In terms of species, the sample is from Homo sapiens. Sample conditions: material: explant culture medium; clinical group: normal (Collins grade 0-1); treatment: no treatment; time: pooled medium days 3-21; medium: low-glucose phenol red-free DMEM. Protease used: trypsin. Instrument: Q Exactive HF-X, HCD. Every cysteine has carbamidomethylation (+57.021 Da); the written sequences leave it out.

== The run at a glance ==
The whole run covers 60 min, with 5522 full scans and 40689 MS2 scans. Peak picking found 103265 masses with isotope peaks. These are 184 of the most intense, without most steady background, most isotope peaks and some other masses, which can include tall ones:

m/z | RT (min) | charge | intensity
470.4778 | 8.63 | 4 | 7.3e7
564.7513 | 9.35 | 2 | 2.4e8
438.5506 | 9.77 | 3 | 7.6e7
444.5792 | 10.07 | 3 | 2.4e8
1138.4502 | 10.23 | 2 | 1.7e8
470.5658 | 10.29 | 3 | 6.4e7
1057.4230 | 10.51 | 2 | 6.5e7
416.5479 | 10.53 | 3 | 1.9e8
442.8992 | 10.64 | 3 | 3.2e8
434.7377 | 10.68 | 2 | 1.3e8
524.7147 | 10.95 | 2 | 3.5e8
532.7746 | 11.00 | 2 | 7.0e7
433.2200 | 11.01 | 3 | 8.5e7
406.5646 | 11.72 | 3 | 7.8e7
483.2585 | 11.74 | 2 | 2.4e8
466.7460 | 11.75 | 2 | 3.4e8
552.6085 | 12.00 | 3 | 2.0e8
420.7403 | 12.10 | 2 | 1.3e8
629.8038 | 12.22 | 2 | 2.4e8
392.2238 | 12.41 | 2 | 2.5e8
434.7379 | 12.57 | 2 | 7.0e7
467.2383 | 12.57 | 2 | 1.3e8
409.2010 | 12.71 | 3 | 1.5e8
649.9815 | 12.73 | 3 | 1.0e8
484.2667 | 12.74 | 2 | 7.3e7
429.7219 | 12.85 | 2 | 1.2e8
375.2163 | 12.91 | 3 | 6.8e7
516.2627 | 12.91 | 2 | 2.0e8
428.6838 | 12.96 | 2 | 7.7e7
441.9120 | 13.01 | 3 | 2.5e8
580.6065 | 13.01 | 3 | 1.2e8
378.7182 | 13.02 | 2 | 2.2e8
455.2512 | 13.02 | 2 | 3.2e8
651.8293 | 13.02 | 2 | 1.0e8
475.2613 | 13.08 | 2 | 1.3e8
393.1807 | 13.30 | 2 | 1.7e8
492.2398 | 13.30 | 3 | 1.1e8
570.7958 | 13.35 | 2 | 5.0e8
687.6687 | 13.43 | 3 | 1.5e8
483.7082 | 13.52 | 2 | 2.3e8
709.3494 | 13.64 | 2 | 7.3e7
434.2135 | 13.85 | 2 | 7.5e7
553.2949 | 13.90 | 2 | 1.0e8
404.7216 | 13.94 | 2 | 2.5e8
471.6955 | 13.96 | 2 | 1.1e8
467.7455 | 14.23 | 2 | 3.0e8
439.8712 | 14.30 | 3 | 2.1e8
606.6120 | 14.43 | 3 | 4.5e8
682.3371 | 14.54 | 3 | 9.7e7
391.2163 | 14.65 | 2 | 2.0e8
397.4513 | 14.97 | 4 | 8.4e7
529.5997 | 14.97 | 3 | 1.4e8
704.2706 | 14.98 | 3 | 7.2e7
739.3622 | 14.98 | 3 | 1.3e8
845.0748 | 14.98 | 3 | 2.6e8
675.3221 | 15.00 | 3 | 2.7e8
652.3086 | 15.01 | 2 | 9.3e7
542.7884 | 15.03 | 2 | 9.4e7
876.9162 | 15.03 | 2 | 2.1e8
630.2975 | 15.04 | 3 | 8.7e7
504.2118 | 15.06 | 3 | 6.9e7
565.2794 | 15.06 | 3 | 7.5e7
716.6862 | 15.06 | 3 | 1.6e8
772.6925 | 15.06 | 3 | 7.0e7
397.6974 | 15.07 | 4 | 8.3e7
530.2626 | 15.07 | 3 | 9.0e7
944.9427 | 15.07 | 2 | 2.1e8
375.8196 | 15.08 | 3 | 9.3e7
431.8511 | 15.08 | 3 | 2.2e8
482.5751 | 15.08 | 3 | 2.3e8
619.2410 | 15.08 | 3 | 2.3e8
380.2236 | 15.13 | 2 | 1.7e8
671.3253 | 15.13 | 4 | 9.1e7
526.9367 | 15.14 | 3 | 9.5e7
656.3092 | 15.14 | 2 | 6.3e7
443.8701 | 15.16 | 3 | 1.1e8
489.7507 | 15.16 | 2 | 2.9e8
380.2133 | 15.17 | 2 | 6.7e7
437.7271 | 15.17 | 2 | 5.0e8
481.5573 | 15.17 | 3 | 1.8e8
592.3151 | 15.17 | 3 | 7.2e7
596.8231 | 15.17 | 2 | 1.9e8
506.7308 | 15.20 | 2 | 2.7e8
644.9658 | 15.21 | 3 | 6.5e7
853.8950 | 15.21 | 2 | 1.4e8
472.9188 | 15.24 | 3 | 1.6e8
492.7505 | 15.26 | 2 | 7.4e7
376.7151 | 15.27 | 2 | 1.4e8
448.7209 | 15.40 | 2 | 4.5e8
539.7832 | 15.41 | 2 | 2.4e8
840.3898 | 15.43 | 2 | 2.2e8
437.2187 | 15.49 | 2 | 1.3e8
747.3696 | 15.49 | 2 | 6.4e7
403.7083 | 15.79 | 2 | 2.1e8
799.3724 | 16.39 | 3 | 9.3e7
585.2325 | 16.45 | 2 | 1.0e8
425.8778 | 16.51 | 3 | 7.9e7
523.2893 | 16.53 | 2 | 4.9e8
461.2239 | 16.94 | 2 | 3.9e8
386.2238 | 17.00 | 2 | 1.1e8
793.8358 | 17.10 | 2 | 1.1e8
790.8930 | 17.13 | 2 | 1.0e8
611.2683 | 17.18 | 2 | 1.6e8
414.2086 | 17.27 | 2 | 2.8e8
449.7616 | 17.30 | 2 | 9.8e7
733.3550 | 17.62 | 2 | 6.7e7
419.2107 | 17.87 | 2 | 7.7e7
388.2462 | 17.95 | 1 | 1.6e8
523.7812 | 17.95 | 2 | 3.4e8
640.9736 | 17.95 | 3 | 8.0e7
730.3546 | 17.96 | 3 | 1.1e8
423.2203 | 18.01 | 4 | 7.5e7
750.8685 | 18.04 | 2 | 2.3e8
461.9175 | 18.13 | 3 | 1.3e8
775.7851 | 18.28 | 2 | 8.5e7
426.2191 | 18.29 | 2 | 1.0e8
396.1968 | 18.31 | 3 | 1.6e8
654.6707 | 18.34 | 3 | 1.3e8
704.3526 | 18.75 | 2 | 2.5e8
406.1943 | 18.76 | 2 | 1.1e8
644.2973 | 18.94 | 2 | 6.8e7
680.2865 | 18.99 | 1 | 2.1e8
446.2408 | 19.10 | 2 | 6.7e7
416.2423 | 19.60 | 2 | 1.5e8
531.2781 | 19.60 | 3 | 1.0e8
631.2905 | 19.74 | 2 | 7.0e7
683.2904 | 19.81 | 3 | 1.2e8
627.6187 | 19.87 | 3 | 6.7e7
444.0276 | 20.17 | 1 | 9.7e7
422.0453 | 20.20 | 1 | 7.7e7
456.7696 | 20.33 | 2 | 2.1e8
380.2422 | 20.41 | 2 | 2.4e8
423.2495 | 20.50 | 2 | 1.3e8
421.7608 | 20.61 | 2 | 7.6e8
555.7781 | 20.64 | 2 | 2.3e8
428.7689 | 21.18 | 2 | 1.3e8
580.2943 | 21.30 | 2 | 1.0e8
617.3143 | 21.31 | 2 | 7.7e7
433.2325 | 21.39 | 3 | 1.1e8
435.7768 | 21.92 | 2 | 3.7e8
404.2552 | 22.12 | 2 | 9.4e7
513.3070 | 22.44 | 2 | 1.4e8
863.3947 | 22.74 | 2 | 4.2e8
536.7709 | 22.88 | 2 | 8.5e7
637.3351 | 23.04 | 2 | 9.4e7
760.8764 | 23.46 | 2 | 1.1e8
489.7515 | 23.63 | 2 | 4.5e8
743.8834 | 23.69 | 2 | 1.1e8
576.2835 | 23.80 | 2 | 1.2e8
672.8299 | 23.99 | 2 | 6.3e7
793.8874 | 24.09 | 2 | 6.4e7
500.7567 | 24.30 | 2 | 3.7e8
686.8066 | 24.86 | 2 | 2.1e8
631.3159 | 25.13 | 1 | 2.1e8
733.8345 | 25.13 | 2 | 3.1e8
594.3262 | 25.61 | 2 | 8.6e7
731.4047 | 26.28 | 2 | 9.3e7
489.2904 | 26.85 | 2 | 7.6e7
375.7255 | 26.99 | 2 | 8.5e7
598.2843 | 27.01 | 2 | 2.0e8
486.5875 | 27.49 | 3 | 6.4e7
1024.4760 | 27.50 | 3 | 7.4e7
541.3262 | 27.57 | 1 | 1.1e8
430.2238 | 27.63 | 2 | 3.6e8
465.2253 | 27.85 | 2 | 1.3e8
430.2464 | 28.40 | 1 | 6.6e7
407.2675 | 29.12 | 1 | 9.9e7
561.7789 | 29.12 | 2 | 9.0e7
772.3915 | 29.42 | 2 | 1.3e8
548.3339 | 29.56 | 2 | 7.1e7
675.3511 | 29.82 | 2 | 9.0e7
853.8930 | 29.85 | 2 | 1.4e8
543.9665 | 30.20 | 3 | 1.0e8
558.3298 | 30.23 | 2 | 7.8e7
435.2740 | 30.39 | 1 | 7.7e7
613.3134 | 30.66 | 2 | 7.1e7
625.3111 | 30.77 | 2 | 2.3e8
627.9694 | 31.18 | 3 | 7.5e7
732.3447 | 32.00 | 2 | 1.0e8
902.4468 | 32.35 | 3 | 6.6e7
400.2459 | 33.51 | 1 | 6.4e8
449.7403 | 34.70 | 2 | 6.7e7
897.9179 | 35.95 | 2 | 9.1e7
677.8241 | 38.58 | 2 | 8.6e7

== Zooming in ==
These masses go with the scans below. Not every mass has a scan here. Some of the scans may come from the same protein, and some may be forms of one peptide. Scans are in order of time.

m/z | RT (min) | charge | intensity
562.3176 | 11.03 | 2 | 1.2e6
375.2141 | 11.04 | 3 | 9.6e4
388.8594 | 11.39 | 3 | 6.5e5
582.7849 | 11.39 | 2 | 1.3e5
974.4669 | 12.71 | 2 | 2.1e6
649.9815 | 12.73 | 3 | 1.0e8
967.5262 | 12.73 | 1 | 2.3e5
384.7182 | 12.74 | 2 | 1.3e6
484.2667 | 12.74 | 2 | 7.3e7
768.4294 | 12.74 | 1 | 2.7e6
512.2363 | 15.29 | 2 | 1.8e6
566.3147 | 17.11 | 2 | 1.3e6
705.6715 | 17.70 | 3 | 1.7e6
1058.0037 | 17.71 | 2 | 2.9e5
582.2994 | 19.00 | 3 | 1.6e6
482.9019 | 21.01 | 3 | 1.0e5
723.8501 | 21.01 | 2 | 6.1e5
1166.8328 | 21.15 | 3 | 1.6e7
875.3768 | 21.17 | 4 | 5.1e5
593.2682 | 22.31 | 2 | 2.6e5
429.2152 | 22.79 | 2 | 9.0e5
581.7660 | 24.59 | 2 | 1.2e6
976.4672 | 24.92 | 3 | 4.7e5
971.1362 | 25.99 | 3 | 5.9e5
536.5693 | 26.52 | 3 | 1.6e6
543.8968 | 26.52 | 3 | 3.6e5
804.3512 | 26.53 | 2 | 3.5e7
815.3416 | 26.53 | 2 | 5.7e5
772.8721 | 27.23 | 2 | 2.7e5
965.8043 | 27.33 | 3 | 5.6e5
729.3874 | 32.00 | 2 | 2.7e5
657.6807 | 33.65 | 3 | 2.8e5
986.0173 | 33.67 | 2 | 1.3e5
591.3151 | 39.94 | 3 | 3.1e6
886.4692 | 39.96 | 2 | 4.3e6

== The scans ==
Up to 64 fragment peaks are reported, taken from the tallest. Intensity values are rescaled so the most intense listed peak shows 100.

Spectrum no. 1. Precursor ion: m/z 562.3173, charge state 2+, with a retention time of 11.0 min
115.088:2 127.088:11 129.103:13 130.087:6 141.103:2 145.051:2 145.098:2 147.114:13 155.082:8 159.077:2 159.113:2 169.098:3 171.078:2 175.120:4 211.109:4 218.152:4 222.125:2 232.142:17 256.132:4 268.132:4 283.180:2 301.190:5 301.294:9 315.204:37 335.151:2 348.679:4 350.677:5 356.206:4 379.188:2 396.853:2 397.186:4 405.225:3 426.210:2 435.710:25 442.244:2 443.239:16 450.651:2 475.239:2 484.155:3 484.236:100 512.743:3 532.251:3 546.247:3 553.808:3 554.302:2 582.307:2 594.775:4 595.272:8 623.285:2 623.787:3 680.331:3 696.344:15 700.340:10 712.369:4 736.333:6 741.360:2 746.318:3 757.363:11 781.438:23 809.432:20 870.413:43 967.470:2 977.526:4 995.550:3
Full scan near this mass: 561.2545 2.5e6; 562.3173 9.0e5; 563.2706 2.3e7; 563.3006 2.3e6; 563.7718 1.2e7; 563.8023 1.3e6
Annotated peaks: 147.114 y1 | 218.152 y2 | 315.204 y3 | 356.206 b3 | 582.307 b5 | 696.344 b6 | 348.679 b6++ | 809.432 b7 | 405.225 b7++ | 977.526 b9 | 129.103 y1-H2O | 130.087 y1-NH3 | 781.438 a7 | 553.808 precursor-NH3++
Call: RAQPENIPAK
Conf.: firm
Next best: nothing close
From: Collagen alpha-2(I) chain (COL1A2, P08123)

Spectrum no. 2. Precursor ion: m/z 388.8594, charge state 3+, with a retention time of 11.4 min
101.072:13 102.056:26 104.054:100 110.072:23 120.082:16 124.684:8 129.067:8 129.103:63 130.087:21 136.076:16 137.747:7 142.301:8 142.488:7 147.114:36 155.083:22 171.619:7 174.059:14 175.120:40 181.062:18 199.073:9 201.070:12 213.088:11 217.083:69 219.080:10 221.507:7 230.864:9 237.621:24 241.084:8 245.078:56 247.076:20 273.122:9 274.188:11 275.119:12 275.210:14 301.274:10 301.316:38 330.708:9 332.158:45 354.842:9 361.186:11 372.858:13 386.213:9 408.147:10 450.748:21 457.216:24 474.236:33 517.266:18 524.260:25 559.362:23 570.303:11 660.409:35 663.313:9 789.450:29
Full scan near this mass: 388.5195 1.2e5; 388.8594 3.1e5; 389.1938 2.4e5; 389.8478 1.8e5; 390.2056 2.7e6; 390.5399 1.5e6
Annotated peaks: 147.114 y1 | 275.210 y2 | 559.362 y5 | 660.409 y6 | 330.708 y6++ | 789.450 y7 | 517.266 y9++ | 247.076 b2 | 129.103 y1-H2O | 130.087 y1-NH3 | 450.748 y8-H2O++ | 219.080 a2 | 273.122 internal-TGN | 102.056 Imm-E | 104.054 Imm-M
Call: MDEETGNLKK
Conf.: firm
Next best: nothing close
From: Collagen alpha-2(I) chain (COL1A2, P08123)

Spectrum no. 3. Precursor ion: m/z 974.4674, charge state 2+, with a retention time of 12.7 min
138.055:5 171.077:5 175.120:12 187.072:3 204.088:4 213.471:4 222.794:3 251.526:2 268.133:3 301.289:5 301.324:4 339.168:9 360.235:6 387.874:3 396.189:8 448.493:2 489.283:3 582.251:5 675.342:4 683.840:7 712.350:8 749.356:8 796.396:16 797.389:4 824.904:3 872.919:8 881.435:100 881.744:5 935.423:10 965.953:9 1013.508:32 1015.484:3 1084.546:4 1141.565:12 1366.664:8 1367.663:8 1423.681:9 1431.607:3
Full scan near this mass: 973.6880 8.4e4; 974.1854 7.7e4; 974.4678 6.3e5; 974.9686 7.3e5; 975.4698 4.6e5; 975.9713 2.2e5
Annotated peaks: 175.120 y1 | 360.235 y3 | 489.283 y4 | 675.342 y6 | 1013.508 y10 | 881.435 y19++ | 187.072 b2 | 935.423 b11 | 872.919 y19-NH3++ | 965.953 precursor-NH3++ | 339.168 internal-PGPS | 396.189 internal-PGPSG
Call: GEPGSAGPQGPPGPSGEEGKR
Conf.: good
Next best: nothing close
From: Collagen alpha-2(I) chain (COL1A2, P08123)

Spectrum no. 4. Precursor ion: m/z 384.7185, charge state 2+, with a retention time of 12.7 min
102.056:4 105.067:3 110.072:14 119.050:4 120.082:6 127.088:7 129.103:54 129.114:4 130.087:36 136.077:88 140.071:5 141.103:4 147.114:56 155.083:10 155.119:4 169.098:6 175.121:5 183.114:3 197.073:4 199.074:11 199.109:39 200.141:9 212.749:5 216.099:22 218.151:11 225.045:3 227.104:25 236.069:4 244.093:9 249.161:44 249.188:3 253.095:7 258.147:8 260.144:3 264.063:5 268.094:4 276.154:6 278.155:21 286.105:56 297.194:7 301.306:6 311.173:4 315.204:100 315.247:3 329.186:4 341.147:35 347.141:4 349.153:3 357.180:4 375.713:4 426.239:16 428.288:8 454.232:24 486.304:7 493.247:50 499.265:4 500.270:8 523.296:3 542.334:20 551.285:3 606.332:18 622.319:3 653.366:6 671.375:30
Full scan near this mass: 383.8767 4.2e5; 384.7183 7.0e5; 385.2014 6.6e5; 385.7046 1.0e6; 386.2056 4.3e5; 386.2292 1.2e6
Compared with scan 1, the neutral mass is about 355.20 Da lighter. Recurring here: scan 1's y1, y2 and y3. Shifted by that mass: scan 1's b5 to 227.104 (b2 here), b6 to 341.147 (b3 here), b7 to 454.232 (b4 here), b9 to 622.319 (b6 here).
Annotated peaks: 147.114 y1 | 218.151 y2 | 315.204 y3 | 428.288 y4 | 542.334 y5 | 671.375 y6 | 227.104 b2 | 341.147 b3 | 454.232 b4 | 551.285 b5 | 622.319 b6 | 129.103 y1-H2O | 130.087 y1-NH3 | 200.141 y2-H2O | 297.194 y3-H2O | 653.366 y6-H2O | 199.109 a2 | 426.239 a4 | 375.713 precursor-H2O++ | 141.103 internal-PA-CO | 169.098 internal-PA | 216.099 internal-EN-CO | 244.093 internal-EN | 357.180 internal-ENI | 102.056 Imm-E
Call: PENIPAK
Conf.: firm
Next best: nothing close
From: Collagen alpha-2(I) chain (COL1A2, P08123)

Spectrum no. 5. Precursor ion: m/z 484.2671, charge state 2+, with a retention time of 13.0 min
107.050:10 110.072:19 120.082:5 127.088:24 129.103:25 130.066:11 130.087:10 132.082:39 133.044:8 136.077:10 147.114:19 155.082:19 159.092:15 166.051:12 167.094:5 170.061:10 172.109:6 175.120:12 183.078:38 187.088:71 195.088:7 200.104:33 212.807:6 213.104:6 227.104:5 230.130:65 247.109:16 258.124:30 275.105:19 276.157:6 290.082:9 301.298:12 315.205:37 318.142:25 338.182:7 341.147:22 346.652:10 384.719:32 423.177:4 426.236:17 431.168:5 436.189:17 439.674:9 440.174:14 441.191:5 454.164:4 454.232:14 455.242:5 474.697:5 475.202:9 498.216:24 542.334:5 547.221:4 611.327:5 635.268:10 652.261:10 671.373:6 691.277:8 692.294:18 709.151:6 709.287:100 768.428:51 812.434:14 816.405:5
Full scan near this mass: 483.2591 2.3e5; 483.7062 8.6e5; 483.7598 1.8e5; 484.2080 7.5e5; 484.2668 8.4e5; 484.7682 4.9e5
Relative to scan 1, this peptide measures about 156.10 Da lighter. Shared peaks include scan 1's y1 and y3. Shifted by that mass: that scan's b3 to 200.104 (b2 here).
Annotated peaks: 147.114 y1 | 315.205 y3 | 542.334 y5 | 671.373 y6 | 768.428 y7 | 384.719 y7++ | 200.104 b2 | 129.103 y1-H2O | 130.087 y1-NH3 | 183.078 b2-NH3 | 172.109 a2 | 341.147 internal-PEN | 454.232 internal-PENI
Call: AQPENIPAK
Conf.: firm
Next best: nothing close
From: Collagen alpha-2(I) chain (COL1A2, P08123)

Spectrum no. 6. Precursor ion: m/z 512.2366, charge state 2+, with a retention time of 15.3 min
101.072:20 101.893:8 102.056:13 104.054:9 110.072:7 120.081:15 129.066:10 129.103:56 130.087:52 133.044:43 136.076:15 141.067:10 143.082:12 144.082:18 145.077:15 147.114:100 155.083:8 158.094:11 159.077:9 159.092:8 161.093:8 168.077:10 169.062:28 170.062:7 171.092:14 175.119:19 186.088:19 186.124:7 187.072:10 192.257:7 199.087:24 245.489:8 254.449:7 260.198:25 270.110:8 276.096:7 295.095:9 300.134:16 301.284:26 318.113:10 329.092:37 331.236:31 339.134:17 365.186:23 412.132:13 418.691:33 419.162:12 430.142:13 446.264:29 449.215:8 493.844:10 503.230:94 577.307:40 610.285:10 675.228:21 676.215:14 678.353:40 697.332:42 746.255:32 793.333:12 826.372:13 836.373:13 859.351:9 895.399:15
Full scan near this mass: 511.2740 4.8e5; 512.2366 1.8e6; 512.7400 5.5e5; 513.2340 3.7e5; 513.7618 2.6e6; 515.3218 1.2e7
Annotated peaks: 147.114 y1 | 260.198 y2 | 331.236 y3 | 446.264 y4 | 577.307 y5 | 678.353 y6 | 895.399 y8 | 186.088 b2 | 129.103 y1-H2O | 130.087 y1-NH3 | 168.077 b2-H2O | 169.062 b2-NH3 | 329.092 b3-NH3 | 430.142 b4-NH3 | 675.228 b6-H2O | 676.215 b6-NH3 | 859.351 b8-H2O | 101.072 a1 | 158.094 a2 | 503.230 precursor-H2O++ | 159.077 internal-DA-CO | 187.072 internal-DA | 318.113 internal-MDA | 419.162 internal-TMDA | 104.054 Imm-M | 133.044 Imm-C(cam)
Call: QGCTMDAIK
Conf.: firm
Next best: nothing close
From: Collagen alpha-2(I) chain (COL1A2, P08123)

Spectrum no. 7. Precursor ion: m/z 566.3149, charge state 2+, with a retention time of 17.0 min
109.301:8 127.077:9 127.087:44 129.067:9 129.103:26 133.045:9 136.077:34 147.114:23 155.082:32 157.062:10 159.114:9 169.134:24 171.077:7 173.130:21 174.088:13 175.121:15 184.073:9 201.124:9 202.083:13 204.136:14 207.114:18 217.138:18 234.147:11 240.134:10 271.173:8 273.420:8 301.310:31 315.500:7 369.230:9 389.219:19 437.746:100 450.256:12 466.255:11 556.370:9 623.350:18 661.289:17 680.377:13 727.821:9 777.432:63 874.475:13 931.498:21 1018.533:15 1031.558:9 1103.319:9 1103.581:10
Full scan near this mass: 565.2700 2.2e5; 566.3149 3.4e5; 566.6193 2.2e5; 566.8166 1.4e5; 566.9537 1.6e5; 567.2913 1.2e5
Annotated peaks: 147.114 y1 | 204.136 y2 | 623.350 y7 | 680.377 y8 | 777.432 y9 | 389.219 y9++ | 874.475 y10 | 437.746 y10++ | 931.498 y11 | 466.255 y11++ | 1018.533 y12 | 201.124 b2 | 129.103 y1-H2O | 240.134 b3-H2O | 173.130 a2 | 127.087 internal-GP-CO | 129.067 internal-AG | 155.082 internal-GP
Call: ISGPPGPPGPAGK
Conf.: firm
Next best: nothing close
From: Collagen alpha-2(I) chain (COL1A2, P08123)

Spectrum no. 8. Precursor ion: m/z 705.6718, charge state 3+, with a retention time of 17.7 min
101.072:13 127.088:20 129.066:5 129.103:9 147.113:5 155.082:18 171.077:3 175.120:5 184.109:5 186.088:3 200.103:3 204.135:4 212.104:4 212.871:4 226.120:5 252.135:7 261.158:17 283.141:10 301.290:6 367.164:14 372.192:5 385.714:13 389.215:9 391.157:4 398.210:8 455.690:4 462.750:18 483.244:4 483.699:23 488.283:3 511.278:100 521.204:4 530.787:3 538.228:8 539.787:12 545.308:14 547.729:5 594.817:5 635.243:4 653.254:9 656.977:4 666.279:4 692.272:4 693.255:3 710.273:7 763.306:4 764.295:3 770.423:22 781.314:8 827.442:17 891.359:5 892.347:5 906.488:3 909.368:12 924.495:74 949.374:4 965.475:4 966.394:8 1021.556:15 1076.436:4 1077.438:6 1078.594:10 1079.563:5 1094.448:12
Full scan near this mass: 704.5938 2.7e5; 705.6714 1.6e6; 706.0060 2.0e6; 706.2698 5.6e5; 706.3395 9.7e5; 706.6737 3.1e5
Annotated peaks: 147.113 y1 | 204.135 y2 | 261.158 y3 | 389.215 y4 | 488.283 y5 | 545.308 y6 | 770.423 y8 | 385.714 y8++ | 827.442 y9 | 924.495 y10 | 462.750 y10++ | 1021.556 y11 | 511.278 y11++ | 539.787 y12++ | 129.066 b2 | 226.120 b3 | 283.141 b4 | 666.279 b8 | 781.314 b9 | 909.368 b11 | 1094.448 b13 | 129.103 y1-H2O | 372.192 y4-NH3 | 763.306 b9-H2O | 764.295 b9-NH3 | 891.359 b11-H2O | 892.347 b11-NH3 | 1076.436 b13-H2O | 1077.438 b13-NH3 | 101.072 a2 | 127.088 internal-PG-CO | 155.082 internal-PG | 186.088 internal-QG | 200.103 internal-AQ | 252.135 internal-PGP | 367.164 internal-PGPD | 538.228 internal-PGPDGN
Call: GAPGPDGNN[Deamidated]GAQGPPGPQGVQGGK
Conf.: good
Next best: nothing close
From: Collagen alpha-2(I) chain (COL1A2, P08123)

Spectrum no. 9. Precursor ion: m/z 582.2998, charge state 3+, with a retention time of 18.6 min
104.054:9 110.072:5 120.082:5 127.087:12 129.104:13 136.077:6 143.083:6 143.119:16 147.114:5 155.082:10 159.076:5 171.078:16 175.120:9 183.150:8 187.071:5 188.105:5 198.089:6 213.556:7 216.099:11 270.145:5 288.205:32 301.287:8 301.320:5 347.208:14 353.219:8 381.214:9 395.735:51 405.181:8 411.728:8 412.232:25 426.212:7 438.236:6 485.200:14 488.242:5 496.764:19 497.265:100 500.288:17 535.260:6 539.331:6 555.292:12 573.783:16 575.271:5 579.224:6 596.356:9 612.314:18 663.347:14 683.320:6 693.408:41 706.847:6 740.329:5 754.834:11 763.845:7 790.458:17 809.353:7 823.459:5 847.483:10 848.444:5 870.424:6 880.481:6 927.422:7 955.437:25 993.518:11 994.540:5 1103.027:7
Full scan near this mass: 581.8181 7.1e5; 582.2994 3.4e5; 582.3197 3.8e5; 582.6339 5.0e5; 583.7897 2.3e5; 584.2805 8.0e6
Annotated peaks: 175.120 y1 | 288.205 y2 | 539.331 y5 | 596.356 y6 | 693.408 y7 | 347.208 y7++ | 790.458 y8 | 395.735 y8++ | 847.483 y9 | 426.212 b4 | 683.320 b7 | 955.437 b11 | 575.271 b13++ | 809.353 b9-H2O | 405.181 b9-H2O++ | 198.089 internal-AGS-H2O | 216.099 internal-AGS
Call: RGPN[Deamidated]GEAGSAGPPGPPGLR
Conf.: good
Next best: nothing close
From: Collagen alpha-2(I) chain (COL1A2, P08123)

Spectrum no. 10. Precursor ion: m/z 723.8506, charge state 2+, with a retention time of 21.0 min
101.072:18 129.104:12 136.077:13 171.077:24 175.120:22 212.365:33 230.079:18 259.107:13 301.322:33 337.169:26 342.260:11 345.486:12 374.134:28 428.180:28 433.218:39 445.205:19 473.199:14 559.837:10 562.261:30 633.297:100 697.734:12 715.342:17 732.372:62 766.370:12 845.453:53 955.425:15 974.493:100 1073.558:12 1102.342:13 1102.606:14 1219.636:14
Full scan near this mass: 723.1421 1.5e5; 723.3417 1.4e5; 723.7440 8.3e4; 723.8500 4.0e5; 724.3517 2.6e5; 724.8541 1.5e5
Annotated peaks: 175.120 y1 | 433.218 y4 | 562.261 y5 | 633.297 y6 | 732.372 y7 | 845.453 y8 | 974.493 y9 | 1073.558 y10 | 259.107 b3 | 374.134 b4 | 473.199 b5 | 445.205 a5 | 715.342 precursor-NH3++ | 230.079 internal-ND
Call: GSNDVELVAEGNSR
Conf.: firm
Next best: nothing close
From: Collagen alpha-2(I) chain (COL1A2, P08123)

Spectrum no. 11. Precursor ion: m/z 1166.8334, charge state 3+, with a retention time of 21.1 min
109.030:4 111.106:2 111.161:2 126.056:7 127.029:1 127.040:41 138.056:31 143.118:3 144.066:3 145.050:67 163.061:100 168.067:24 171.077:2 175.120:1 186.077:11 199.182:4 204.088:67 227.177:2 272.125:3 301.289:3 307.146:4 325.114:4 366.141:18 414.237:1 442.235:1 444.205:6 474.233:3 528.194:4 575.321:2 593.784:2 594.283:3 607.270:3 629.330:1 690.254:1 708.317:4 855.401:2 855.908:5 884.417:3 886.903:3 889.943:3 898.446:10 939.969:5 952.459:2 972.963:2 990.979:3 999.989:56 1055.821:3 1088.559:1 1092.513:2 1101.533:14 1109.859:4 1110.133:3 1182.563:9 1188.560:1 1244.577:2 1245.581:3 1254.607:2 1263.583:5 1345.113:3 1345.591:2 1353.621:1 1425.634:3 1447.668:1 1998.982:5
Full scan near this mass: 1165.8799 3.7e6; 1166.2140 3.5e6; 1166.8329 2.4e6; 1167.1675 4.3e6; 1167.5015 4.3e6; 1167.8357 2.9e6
Annotated peaks: 307.146 y2 | 444.205 y3 | 607.270 y4 | 708.317 y5 | 227.177 b2 | 575.321 b5 | 629.330 b6-NH3 | 199.182 a2 | 138.056 ox HexNAc fragment | 144.066 ox HexNAc fragment | 168.067 ox HexNAc-2H2O | 186.077 ox HexNAc-H2O | 204.088 ox HexNAc | 366.141 ox HexHexNAc | 528.194 ox Hex2HexNAc | 898.446 Y0++ | 999.989 Y1++ | 1101.533 Y2++ | 1182.563 Y3++ | 1263.583 Y4++ | 1998.982 Y1
Call: LLANYASQNITYHCK plus an N-glycan near 1703 Da; its composition is open
Conf.: good
Next best: nothing close
From: Collagen alpha-2(I) chain (COL1A2, P08123)

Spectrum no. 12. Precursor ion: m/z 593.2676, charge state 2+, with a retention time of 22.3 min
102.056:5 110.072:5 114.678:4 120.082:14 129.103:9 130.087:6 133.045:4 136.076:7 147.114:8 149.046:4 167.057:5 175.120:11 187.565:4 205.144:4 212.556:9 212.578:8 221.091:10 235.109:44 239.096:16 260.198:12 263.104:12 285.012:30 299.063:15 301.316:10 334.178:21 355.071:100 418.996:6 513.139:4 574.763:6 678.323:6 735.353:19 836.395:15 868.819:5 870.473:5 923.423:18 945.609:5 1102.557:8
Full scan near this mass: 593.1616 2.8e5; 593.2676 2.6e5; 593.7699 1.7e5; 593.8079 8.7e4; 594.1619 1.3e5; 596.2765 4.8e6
Annotated peaks: 175.120 y1 | 678.323 y5 | 735.353 y6 | 836.395 y7 | 923.423 y8 | 263.104 b2 | 235.109 a2 | 102.056 Imm-E | 120.082 Imm-F | 133.045 Imm-C(cam)
Call: DFSTGETCIR
Conf.: firm
Next best: nothing close
From: Collagen alpha-2(I) chain (COL1A2, P08123)

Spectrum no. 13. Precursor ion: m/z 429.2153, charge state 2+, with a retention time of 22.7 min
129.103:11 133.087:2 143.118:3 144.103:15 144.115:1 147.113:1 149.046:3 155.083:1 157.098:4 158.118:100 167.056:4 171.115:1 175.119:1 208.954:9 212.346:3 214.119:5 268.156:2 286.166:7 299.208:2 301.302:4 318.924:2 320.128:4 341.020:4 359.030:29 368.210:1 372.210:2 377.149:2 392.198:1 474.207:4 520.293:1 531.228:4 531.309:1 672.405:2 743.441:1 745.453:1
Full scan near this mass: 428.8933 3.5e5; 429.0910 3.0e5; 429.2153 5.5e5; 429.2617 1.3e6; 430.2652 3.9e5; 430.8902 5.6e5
Annotated peaks: 320.128 y3 | 377.149 y4 | 474.207 y5 | 531.228 y6 | 157.098 b2 | 214.119 b3 | 520.293 b7-H2O | 129.103 a2
Call: GVGLGPGPM[Oxidation]G
Conf.: tentative
Next best: GVGLGPGP[Oxidation]MG [speculative]
From: Collagen alpha-2(I) chain (COL1A2, P08123)

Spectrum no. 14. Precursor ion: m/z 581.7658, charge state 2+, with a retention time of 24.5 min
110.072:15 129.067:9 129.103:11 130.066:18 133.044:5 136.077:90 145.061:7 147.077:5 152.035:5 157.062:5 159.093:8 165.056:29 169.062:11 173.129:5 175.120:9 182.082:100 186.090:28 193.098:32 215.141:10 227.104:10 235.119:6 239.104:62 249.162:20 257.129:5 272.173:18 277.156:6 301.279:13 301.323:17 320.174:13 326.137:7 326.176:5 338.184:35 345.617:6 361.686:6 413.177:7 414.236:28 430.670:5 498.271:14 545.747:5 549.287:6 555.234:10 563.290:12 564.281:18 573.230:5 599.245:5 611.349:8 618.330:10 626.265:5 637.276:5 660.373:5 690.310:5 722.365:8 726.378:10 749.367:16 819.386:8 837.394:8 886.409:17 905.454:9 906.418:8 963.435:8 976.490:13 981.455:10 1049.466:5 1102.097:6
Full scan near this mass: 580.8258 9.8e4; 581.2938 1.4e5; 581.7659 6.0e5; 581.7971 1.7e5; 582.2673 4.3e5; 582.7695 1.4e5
Annotated peaks: 182.082 y1 | 239.104 y2 | 326.137 y3 | 599.245 y5 | 338.184 b3 | 564.281 b5 | 837.394 b7 | 981.455 b9 | 320.174 b3-H2O | 819.386 b7-H2O | 906.418 b8-H2O | 963.435 b9-H2O | 173.129 a2 | 145.061 internal-SG | 227.104 internal-PE | 235.119 internal-HP | 110.072 Imm-H | 136.077 Imm-Y | 159.093 Imm-W
Call: LSHPEWSSGY
Conf.: firm
Next best: nothing close
From: Collagen alpha-2(I) chain (COL1A2, P08123)

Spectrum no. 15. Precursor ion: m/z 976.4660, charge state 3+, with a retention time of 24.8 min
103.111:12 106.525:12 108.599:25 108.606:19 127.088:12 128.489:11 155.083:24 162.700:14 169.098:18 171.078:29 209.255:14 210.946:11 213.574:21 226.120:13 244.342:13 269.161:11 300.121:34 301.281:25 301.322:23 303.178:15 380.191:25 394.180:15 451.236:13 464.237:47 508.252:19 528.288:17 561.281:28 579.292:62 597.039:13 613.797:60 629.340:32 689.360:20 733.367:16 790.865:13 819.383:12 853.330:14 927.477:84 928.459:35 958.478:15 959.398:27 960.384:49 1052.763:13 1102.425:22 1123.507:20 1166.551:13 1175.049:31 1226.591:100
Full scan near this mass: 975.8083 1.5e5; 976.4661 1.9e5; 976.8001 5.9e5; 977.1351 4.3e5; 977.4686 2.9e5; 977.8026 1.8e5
Annotated peaks: 303.178 y3 | 528.288 y6 | 629.340 y7 | 927.477 y10 | 464.237 y10++ | 1226.591 y13 | 613.797 y13++ | 790.865 y17++ | 819.383 y18++ | 1175.049 y25++ | 155.083 b2 | 380.191 b5 | 451.236 b6 | 508.252 b7 | 579.292 b8 | 733.367 b10 | 958.478 b12 | 1166.551 y25-NH3++ | 561.281 b8-H2O | 127.088 a2 | 169.098 internal-AP | 171.078 internal-P[Oxidation]G | 226.120 internal-PQ | 300.121 internal-GEP[Oxidation]
Call: GPPGAAGAPGPQGFQGPAGEP[Oxidation]GEP[Oxidation]GQTGPAGAR
Conf.: tentative
Next best: nothing close
From: Collagen alpha-2(I) chain (COL1A2, P08123), if the peptide is right

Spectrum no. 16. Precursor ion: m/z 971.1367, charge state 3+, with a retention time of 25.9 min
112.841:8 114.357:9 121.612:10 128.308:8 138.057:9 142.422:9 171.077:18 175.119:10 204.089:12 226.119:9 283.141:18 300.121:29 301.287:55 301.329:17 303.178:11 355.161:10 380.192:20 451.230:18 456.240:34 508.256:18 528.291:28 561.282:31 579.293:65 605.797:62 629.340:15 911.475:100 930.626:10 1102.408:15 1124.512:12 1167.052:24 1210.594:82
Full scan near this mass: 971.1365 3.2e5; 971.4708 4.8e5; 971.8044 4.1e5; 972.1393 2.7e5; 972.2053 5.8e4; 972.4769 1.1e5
Annotated peaks: 175.119 y1 | 303.178 y3 | 528.291 y6 | 629.340 y7 | 911.475 y10 | 456.240 y10++ | 1210.594 y13 | 605.797 y13++ | 1167.052 y25++ | 380.192 b5 | 451.230 b6 | 508.256 b7 | 579.293 b8 | 561.282 b8-H2O | 171.077 internal-P[Oxidation]G | 226.119 internal-PQ | 283.141 internal-GPQ | 300.121 internal-GEP[Oxidation] | 355.161 internal-PAGE
Call: GPPGAAGAPGPQGFQGPAGEP[Oxidation]GEPGQTGPAGAR
Conf.: tentative
Next best: nothing close
From: Collagen alpha-2(I) chain (COL1A2, P08123), if the peptide is right

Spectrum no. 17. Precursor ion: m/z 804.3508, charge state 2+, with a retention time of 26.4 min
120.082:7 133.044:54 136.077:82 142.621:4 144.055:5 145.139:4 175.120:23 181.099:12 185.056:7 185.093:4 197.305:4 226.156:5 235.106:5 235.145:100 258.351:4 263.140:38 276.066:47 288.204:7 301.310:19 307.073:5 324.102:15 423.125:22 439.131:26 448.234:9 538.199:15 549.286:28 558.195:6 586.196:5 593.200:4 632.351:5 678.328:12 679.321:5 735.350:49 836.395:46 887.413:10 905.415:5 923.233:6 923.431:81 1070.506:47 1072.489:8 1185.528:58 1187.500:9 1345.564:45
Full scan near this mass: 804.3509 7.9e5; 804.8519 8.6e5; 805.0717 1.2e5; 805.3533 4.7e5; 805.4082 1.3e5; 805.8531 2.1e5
Relative to scan 12, this peptide measures about 422.17 Da heavier. The peaks in common include that scan's y1, y5, y6, y7 and y8.
Annotated peaks: 175.120 y1 | 288.204 y2 | 448.234 y3 | 549.286 y4 | 678.328 y5 | 735.350 y6 | 836.395 y7 | 923.431 y8 | 1070.506 y9 | 1185.528 y10 | 1345.564 y11 | 263.140 b2 | 538.199 b4 | 905.415 y8-H2O | 235.145 a2 | 276.066 internal-CD | 324.102 internal-YC | 439.131 internal-YCD | 586.196 internal-YCDF | 120.082 Imm-F | 133.044 Imm-C(cam) | 136.077 Imm-Y
Call: VYCDFSTGETCIR
Conf.: firm
Next best: nothing close
From: Collagen alpha-2(I) chain (COL1A2, P08123)

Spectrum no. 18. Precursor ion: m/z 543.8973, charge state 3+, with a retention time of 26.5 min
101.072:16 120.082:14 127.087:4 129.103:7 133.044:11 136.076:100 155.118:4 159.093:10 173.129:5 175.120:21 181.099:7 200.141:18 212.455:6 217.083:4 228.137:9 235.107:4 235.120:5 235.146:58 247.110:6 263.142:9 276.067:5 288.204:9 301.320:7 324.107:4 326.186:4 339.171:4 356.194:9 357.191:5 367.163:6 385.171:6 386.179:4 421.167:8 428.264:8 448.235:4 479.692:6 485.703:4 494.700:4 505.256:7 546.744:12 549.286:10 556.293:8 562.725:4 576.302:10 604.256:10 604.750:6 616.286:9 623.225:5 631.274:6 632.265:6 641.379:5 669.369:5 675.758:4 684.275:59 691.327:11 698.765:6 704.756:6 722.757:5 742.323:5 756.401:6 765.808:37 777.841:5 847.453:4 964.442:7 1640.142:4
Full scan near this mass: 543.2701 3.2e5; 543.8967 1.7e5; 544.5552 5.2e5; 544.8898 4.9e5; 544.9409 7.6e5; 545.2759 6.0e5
Against scan 17, the neutral mass is about 21.98 Da heavier. The peaks in common include scan 17's b2, y1, y2, y3 and y4.
Annotated peaks: 175.120 y1 | 288.204 y2 | 448.235 y3 | 549.286 y4 | 546.744 y9++ | 604.256 y10++ | 684.275 y11++ | 765.808 y12++ | 263.142 b2 | 675.758 y11-NH3++ | 235.146 a2 | 276.067 internal-CD | 120.082 Imm-F | 133.044 Imm-C(cam) | 136.076 Imm-Y
Call: VYCDFSTGETCIR, carrying a sodium ion in place of a proton (+21.982 Da) at an undetermined site
Conf.: good
Next best: nothing close
From: Collagen alpha-2(I) chain (COL1A2, P08123)

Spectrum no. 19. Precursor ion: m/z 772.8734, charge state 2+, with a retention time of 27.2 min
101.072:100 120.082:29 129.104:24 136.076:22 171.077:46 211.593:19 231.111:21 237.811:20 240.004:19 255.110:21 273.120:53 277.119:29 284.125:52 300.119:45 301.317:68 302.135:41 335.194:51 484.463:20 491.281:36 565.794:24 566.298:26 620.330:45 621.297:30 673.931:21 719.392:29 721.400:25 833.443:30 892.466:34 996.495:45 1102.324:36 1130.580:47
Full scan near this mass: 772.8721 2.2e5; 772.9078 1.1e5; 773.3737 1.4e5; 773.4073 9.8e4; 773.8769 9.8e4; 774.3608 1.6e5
Annotated peaks: 335.194 y3 | 491.281 y5 | 620.330 y6 | 719.392 y7 | 833.443 y8 | 996.495 y9 | 273.120 b3 | 129.104 y1-H2O | 255.110 b3-H2O | 101.072 Imm-Q | 120.082 Imm-F | 136.076 Imm-Y
Call: GSQFEYNVEGVTSK
Conf.: firm
Next best: nothing close
From: Collagen alpha-2(I) chain (COL1A2, P08123)

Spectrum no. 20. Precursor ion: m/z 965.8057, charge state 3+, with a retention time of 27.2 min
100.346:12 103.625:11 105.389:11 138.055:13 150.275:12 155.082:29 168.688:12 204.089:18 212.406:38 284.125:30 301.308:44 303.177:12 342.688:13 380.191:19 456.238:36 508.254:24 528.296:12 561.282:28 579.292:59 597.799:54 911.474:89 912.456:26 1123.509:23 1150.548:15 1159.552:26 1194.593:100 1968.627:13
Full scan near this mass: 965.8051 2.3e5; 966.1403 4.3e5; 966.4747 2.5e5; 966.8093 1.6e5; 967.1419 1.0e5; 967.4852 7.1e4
Annotated peaks: 303.177 y3 | 528.296 y6 | 911.474 y10 | 456.238 y10++ | 1194.593 y13 | 597.799 y13++ | 155.082 b2 | 380.191 b5 | 508.254 b7 | 579.292 b8 | 1150.548 y25-NH3++ | 561.282 b8-H2O | 284.125 internal-GEP
Call: GPPGAAGAPGPQGFQGPAGEPGEPGQTGPAGAR
Conf.: good
Next best: nothing close
From: Collagen alpha-2(I) chain (COL1A2, P08123)

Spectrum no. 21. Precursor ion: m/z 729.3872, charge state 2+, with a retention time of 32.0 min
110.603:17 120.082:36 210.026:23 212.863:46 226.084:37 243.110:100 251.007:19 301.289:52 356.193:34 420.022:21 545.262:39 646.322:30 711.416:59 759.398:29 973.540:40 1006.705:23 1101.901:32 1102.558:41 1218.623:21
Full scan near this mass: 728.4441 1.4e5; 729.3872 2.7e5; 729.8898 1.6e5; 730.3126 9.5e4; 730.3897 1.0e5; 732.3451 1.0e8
Annotated peaks: 545.262 y5 | 646.322 y6 | 759.398 y7 | 973.540 y9 | 1102.558 y10 | 243.110 b2 | 356.193 b3 | 226.084 b2-NH3
Call: NQIETLLTPEGSR
Conf.: firm
Next best: nothing close
From: Collagen alpha-2(I) chain (COL1A2, P08123)

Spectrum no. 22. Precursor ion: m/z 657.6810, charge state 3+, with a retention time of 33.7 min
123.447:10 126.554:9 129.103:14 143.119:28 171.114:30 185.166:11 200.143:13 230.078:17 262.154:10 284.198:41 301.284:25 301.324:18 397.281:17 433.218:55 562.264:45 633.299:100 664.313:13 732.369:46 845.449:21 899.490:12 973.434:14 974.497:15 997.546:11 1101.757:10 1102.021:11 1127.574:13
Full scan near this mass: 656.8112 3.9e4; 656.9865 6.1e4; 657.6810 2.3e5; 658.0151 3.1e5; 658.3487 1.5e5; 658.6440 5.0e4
Relative to scan 10, this peptide measures about 524.33 Da heavier. Shared peaks include scan 10's y4, y5, y6, y7, y8 and y9. Shifted by that mass: scan 10's b5 to 997.546 (b10 here).
Annotated peaks: 262.154 y2 | 433.218 y4 | 562.264 y5 | 633.299 y6 | 732.369 y7 | 845.449 y8 | 974.497 y9 | 171.114 b2 | 284.198 b3 | 397.281 b4 | 997.546 b10 | 143.119 a2 | 230.078 internal-ND
Call: AVILQGSNDVELVAEGNSR
Conf.: firm
Next best: nothing close
From: Collagen alpha-2(I) chain (COL1A2, P08123)

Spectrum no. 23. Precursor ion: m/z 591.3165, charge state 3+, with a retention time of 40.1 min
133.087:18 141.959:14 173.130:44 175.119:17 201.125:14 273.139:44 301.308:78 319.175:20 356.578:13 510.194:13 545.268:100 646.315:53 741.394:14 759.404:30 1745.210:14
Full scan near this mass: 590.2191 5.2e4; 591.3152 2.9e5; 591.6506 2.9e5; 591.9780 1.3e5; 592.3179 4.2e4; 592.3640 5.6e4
Relative to scan 21, this peptide measures about 314.17 Da heavier. Recurring here: scan 21's y5, y6 and y7.
Annotated peaks: 175.119 y1 | 319.175 y3 | 545.268 y5 | 273.139 y5++ | 646.315 y6 | 759.404 y7 | 201.125 b2 | 741.394 y7-H2O | 173.130 a2
Call: SLNNQIETLLTPEGSR
Conf.: good
Next best: nothing close
From: Collagen alpha-2(I) chain (COL1A2, P08123)

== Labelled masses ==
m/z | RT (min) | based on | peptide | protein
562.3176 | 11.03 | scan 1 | RAQPENIPAK | COL1A2
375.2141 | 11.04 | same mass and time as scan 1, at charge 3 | RAQPENIPAK | COL1A2
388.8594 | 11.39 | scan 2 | MDEETGNLKK | COL1A2
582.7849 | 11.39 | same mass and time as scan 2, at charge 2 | MDEETGNLKK | COL1A2
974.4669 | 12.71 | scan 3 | GEPGSAGPQGPPGPSGEEGKR | COL1A2
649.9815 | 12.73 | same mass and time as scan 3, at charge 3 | GEPGSAGPQGPPGPSGEEGKR | COL1A2
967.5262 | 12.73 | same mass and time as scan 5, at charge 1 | AQPENIPAK | COL1A2
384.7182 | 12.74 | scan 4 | PENIPAK | COL1A2
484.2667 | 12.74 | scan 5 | AQPENIPAK | COL1A2
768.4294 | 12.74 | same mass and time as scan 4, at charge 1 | PENIPAK | COL1A2
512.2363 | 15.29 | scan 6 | QGCTMDAIK | COL1A2
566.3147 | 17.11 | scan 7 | ISGPPGPPGPAGK | COL1A2
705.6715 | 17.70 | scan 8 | GAPGPDGNN[Deamidated]GAQGPPGPQGVQGGK | COL1A2
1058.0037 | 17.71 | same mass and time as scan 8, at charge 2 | GAPGPDGNN[Deamidated]GAQGPPGPQGVQGGK | COL1A2
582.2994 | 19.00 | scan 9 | RGPN[Deamidated]GEAGSAGPPGPPGLR | COL1A2
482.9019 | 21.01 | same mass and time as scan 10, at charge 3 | GSNDVELVAEGNSR | COL1A2
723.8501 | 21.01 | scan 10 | GSNDVELVAEGNSR | COL1A2
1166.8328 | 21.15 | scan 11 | LLANYASQNITYHCK plus an N-glycan near 1703 Da; its composition is open | COL1A2
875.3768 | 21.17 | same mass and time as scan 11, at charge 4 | LLANYASQNITYHCK, glycosylated (about 1703 Da of glycan, composition uncertain) | COL1A2
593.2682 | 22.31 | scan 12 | DFSTGETCIR | COL1A2
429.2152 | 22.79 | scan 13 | GVGLGPGPM[Oxidation]G (site uncertain) | COL1A2
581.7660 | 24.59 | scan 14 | LSHPEWSSGY | COL1A2
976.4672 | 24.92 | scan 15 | GPPGAAGAPGPQGFQGPAGEP[Oxidation]GEP[Oxidation]GQTGPAGAR (only a guess) | COL1A2, if the peptide is right
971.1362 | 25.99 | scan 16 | GPPGAAGAPGPQGFQGPAGEP[Oxidation]GEPGQTGPAGAR (only a guess) | COL1A2, if the peptide is right
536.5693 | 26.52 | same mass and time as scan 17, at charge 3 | VYCDFSTGETCIR | COL1A2
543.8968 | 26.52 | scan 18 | VYCDFSTGETCIR, carrying a sodium ion in place of a proton (+21.982 Da) at an undetermined site | COL1A2
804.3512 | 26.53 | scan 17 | VYCDFSTGETCIR | COL1A2
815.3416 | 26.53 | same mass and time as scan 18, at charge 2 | VYCDFSTGETCIR + a sodium ion in place of a proton (+21.982 Da) (site open) | COL1A2
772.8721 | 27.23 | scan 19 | GSQFEYNVEGVTSK | COL1A2
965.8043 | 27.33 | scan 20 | GPPGAAGAPGPQGFQGPAGEPGEPGQTGPAGAR | COL1A2
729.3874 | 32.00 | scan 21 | NQIETLLTPEGSR | COL1A2
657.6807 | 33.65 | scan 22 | AVILQGSNDVELVAEGNSR | COL1A2
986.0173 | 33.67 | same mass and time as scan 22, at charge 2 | AVILQGSNDVELVAEGNSR | COL1A2
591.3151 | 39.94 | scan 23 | SLNNQIETLLTPEGSR | COL1A2
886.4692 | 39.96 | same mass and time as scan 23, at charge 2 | SLNNQIETLLTPEGSR | COL1A2

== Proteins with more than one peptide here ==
- Scans 1, 2, 3, 4, 5, 6, 7, 8, 9, 10, 11, 12, 13, 14, 17, 18, 19, 20, 21, 22 and 23: 20 peptides of Collagen alpha-2(I) chain (COL1A2, P08123). These scans cover residues 85-94, 100-132, 361-399, 520-543, 803-815, 1141-1156, 1168-1177, 1184-1214, 1235-1248, 1259-1273 and 1279-1307 of its 1366 residues. Scans 15 and 16 may belong here too.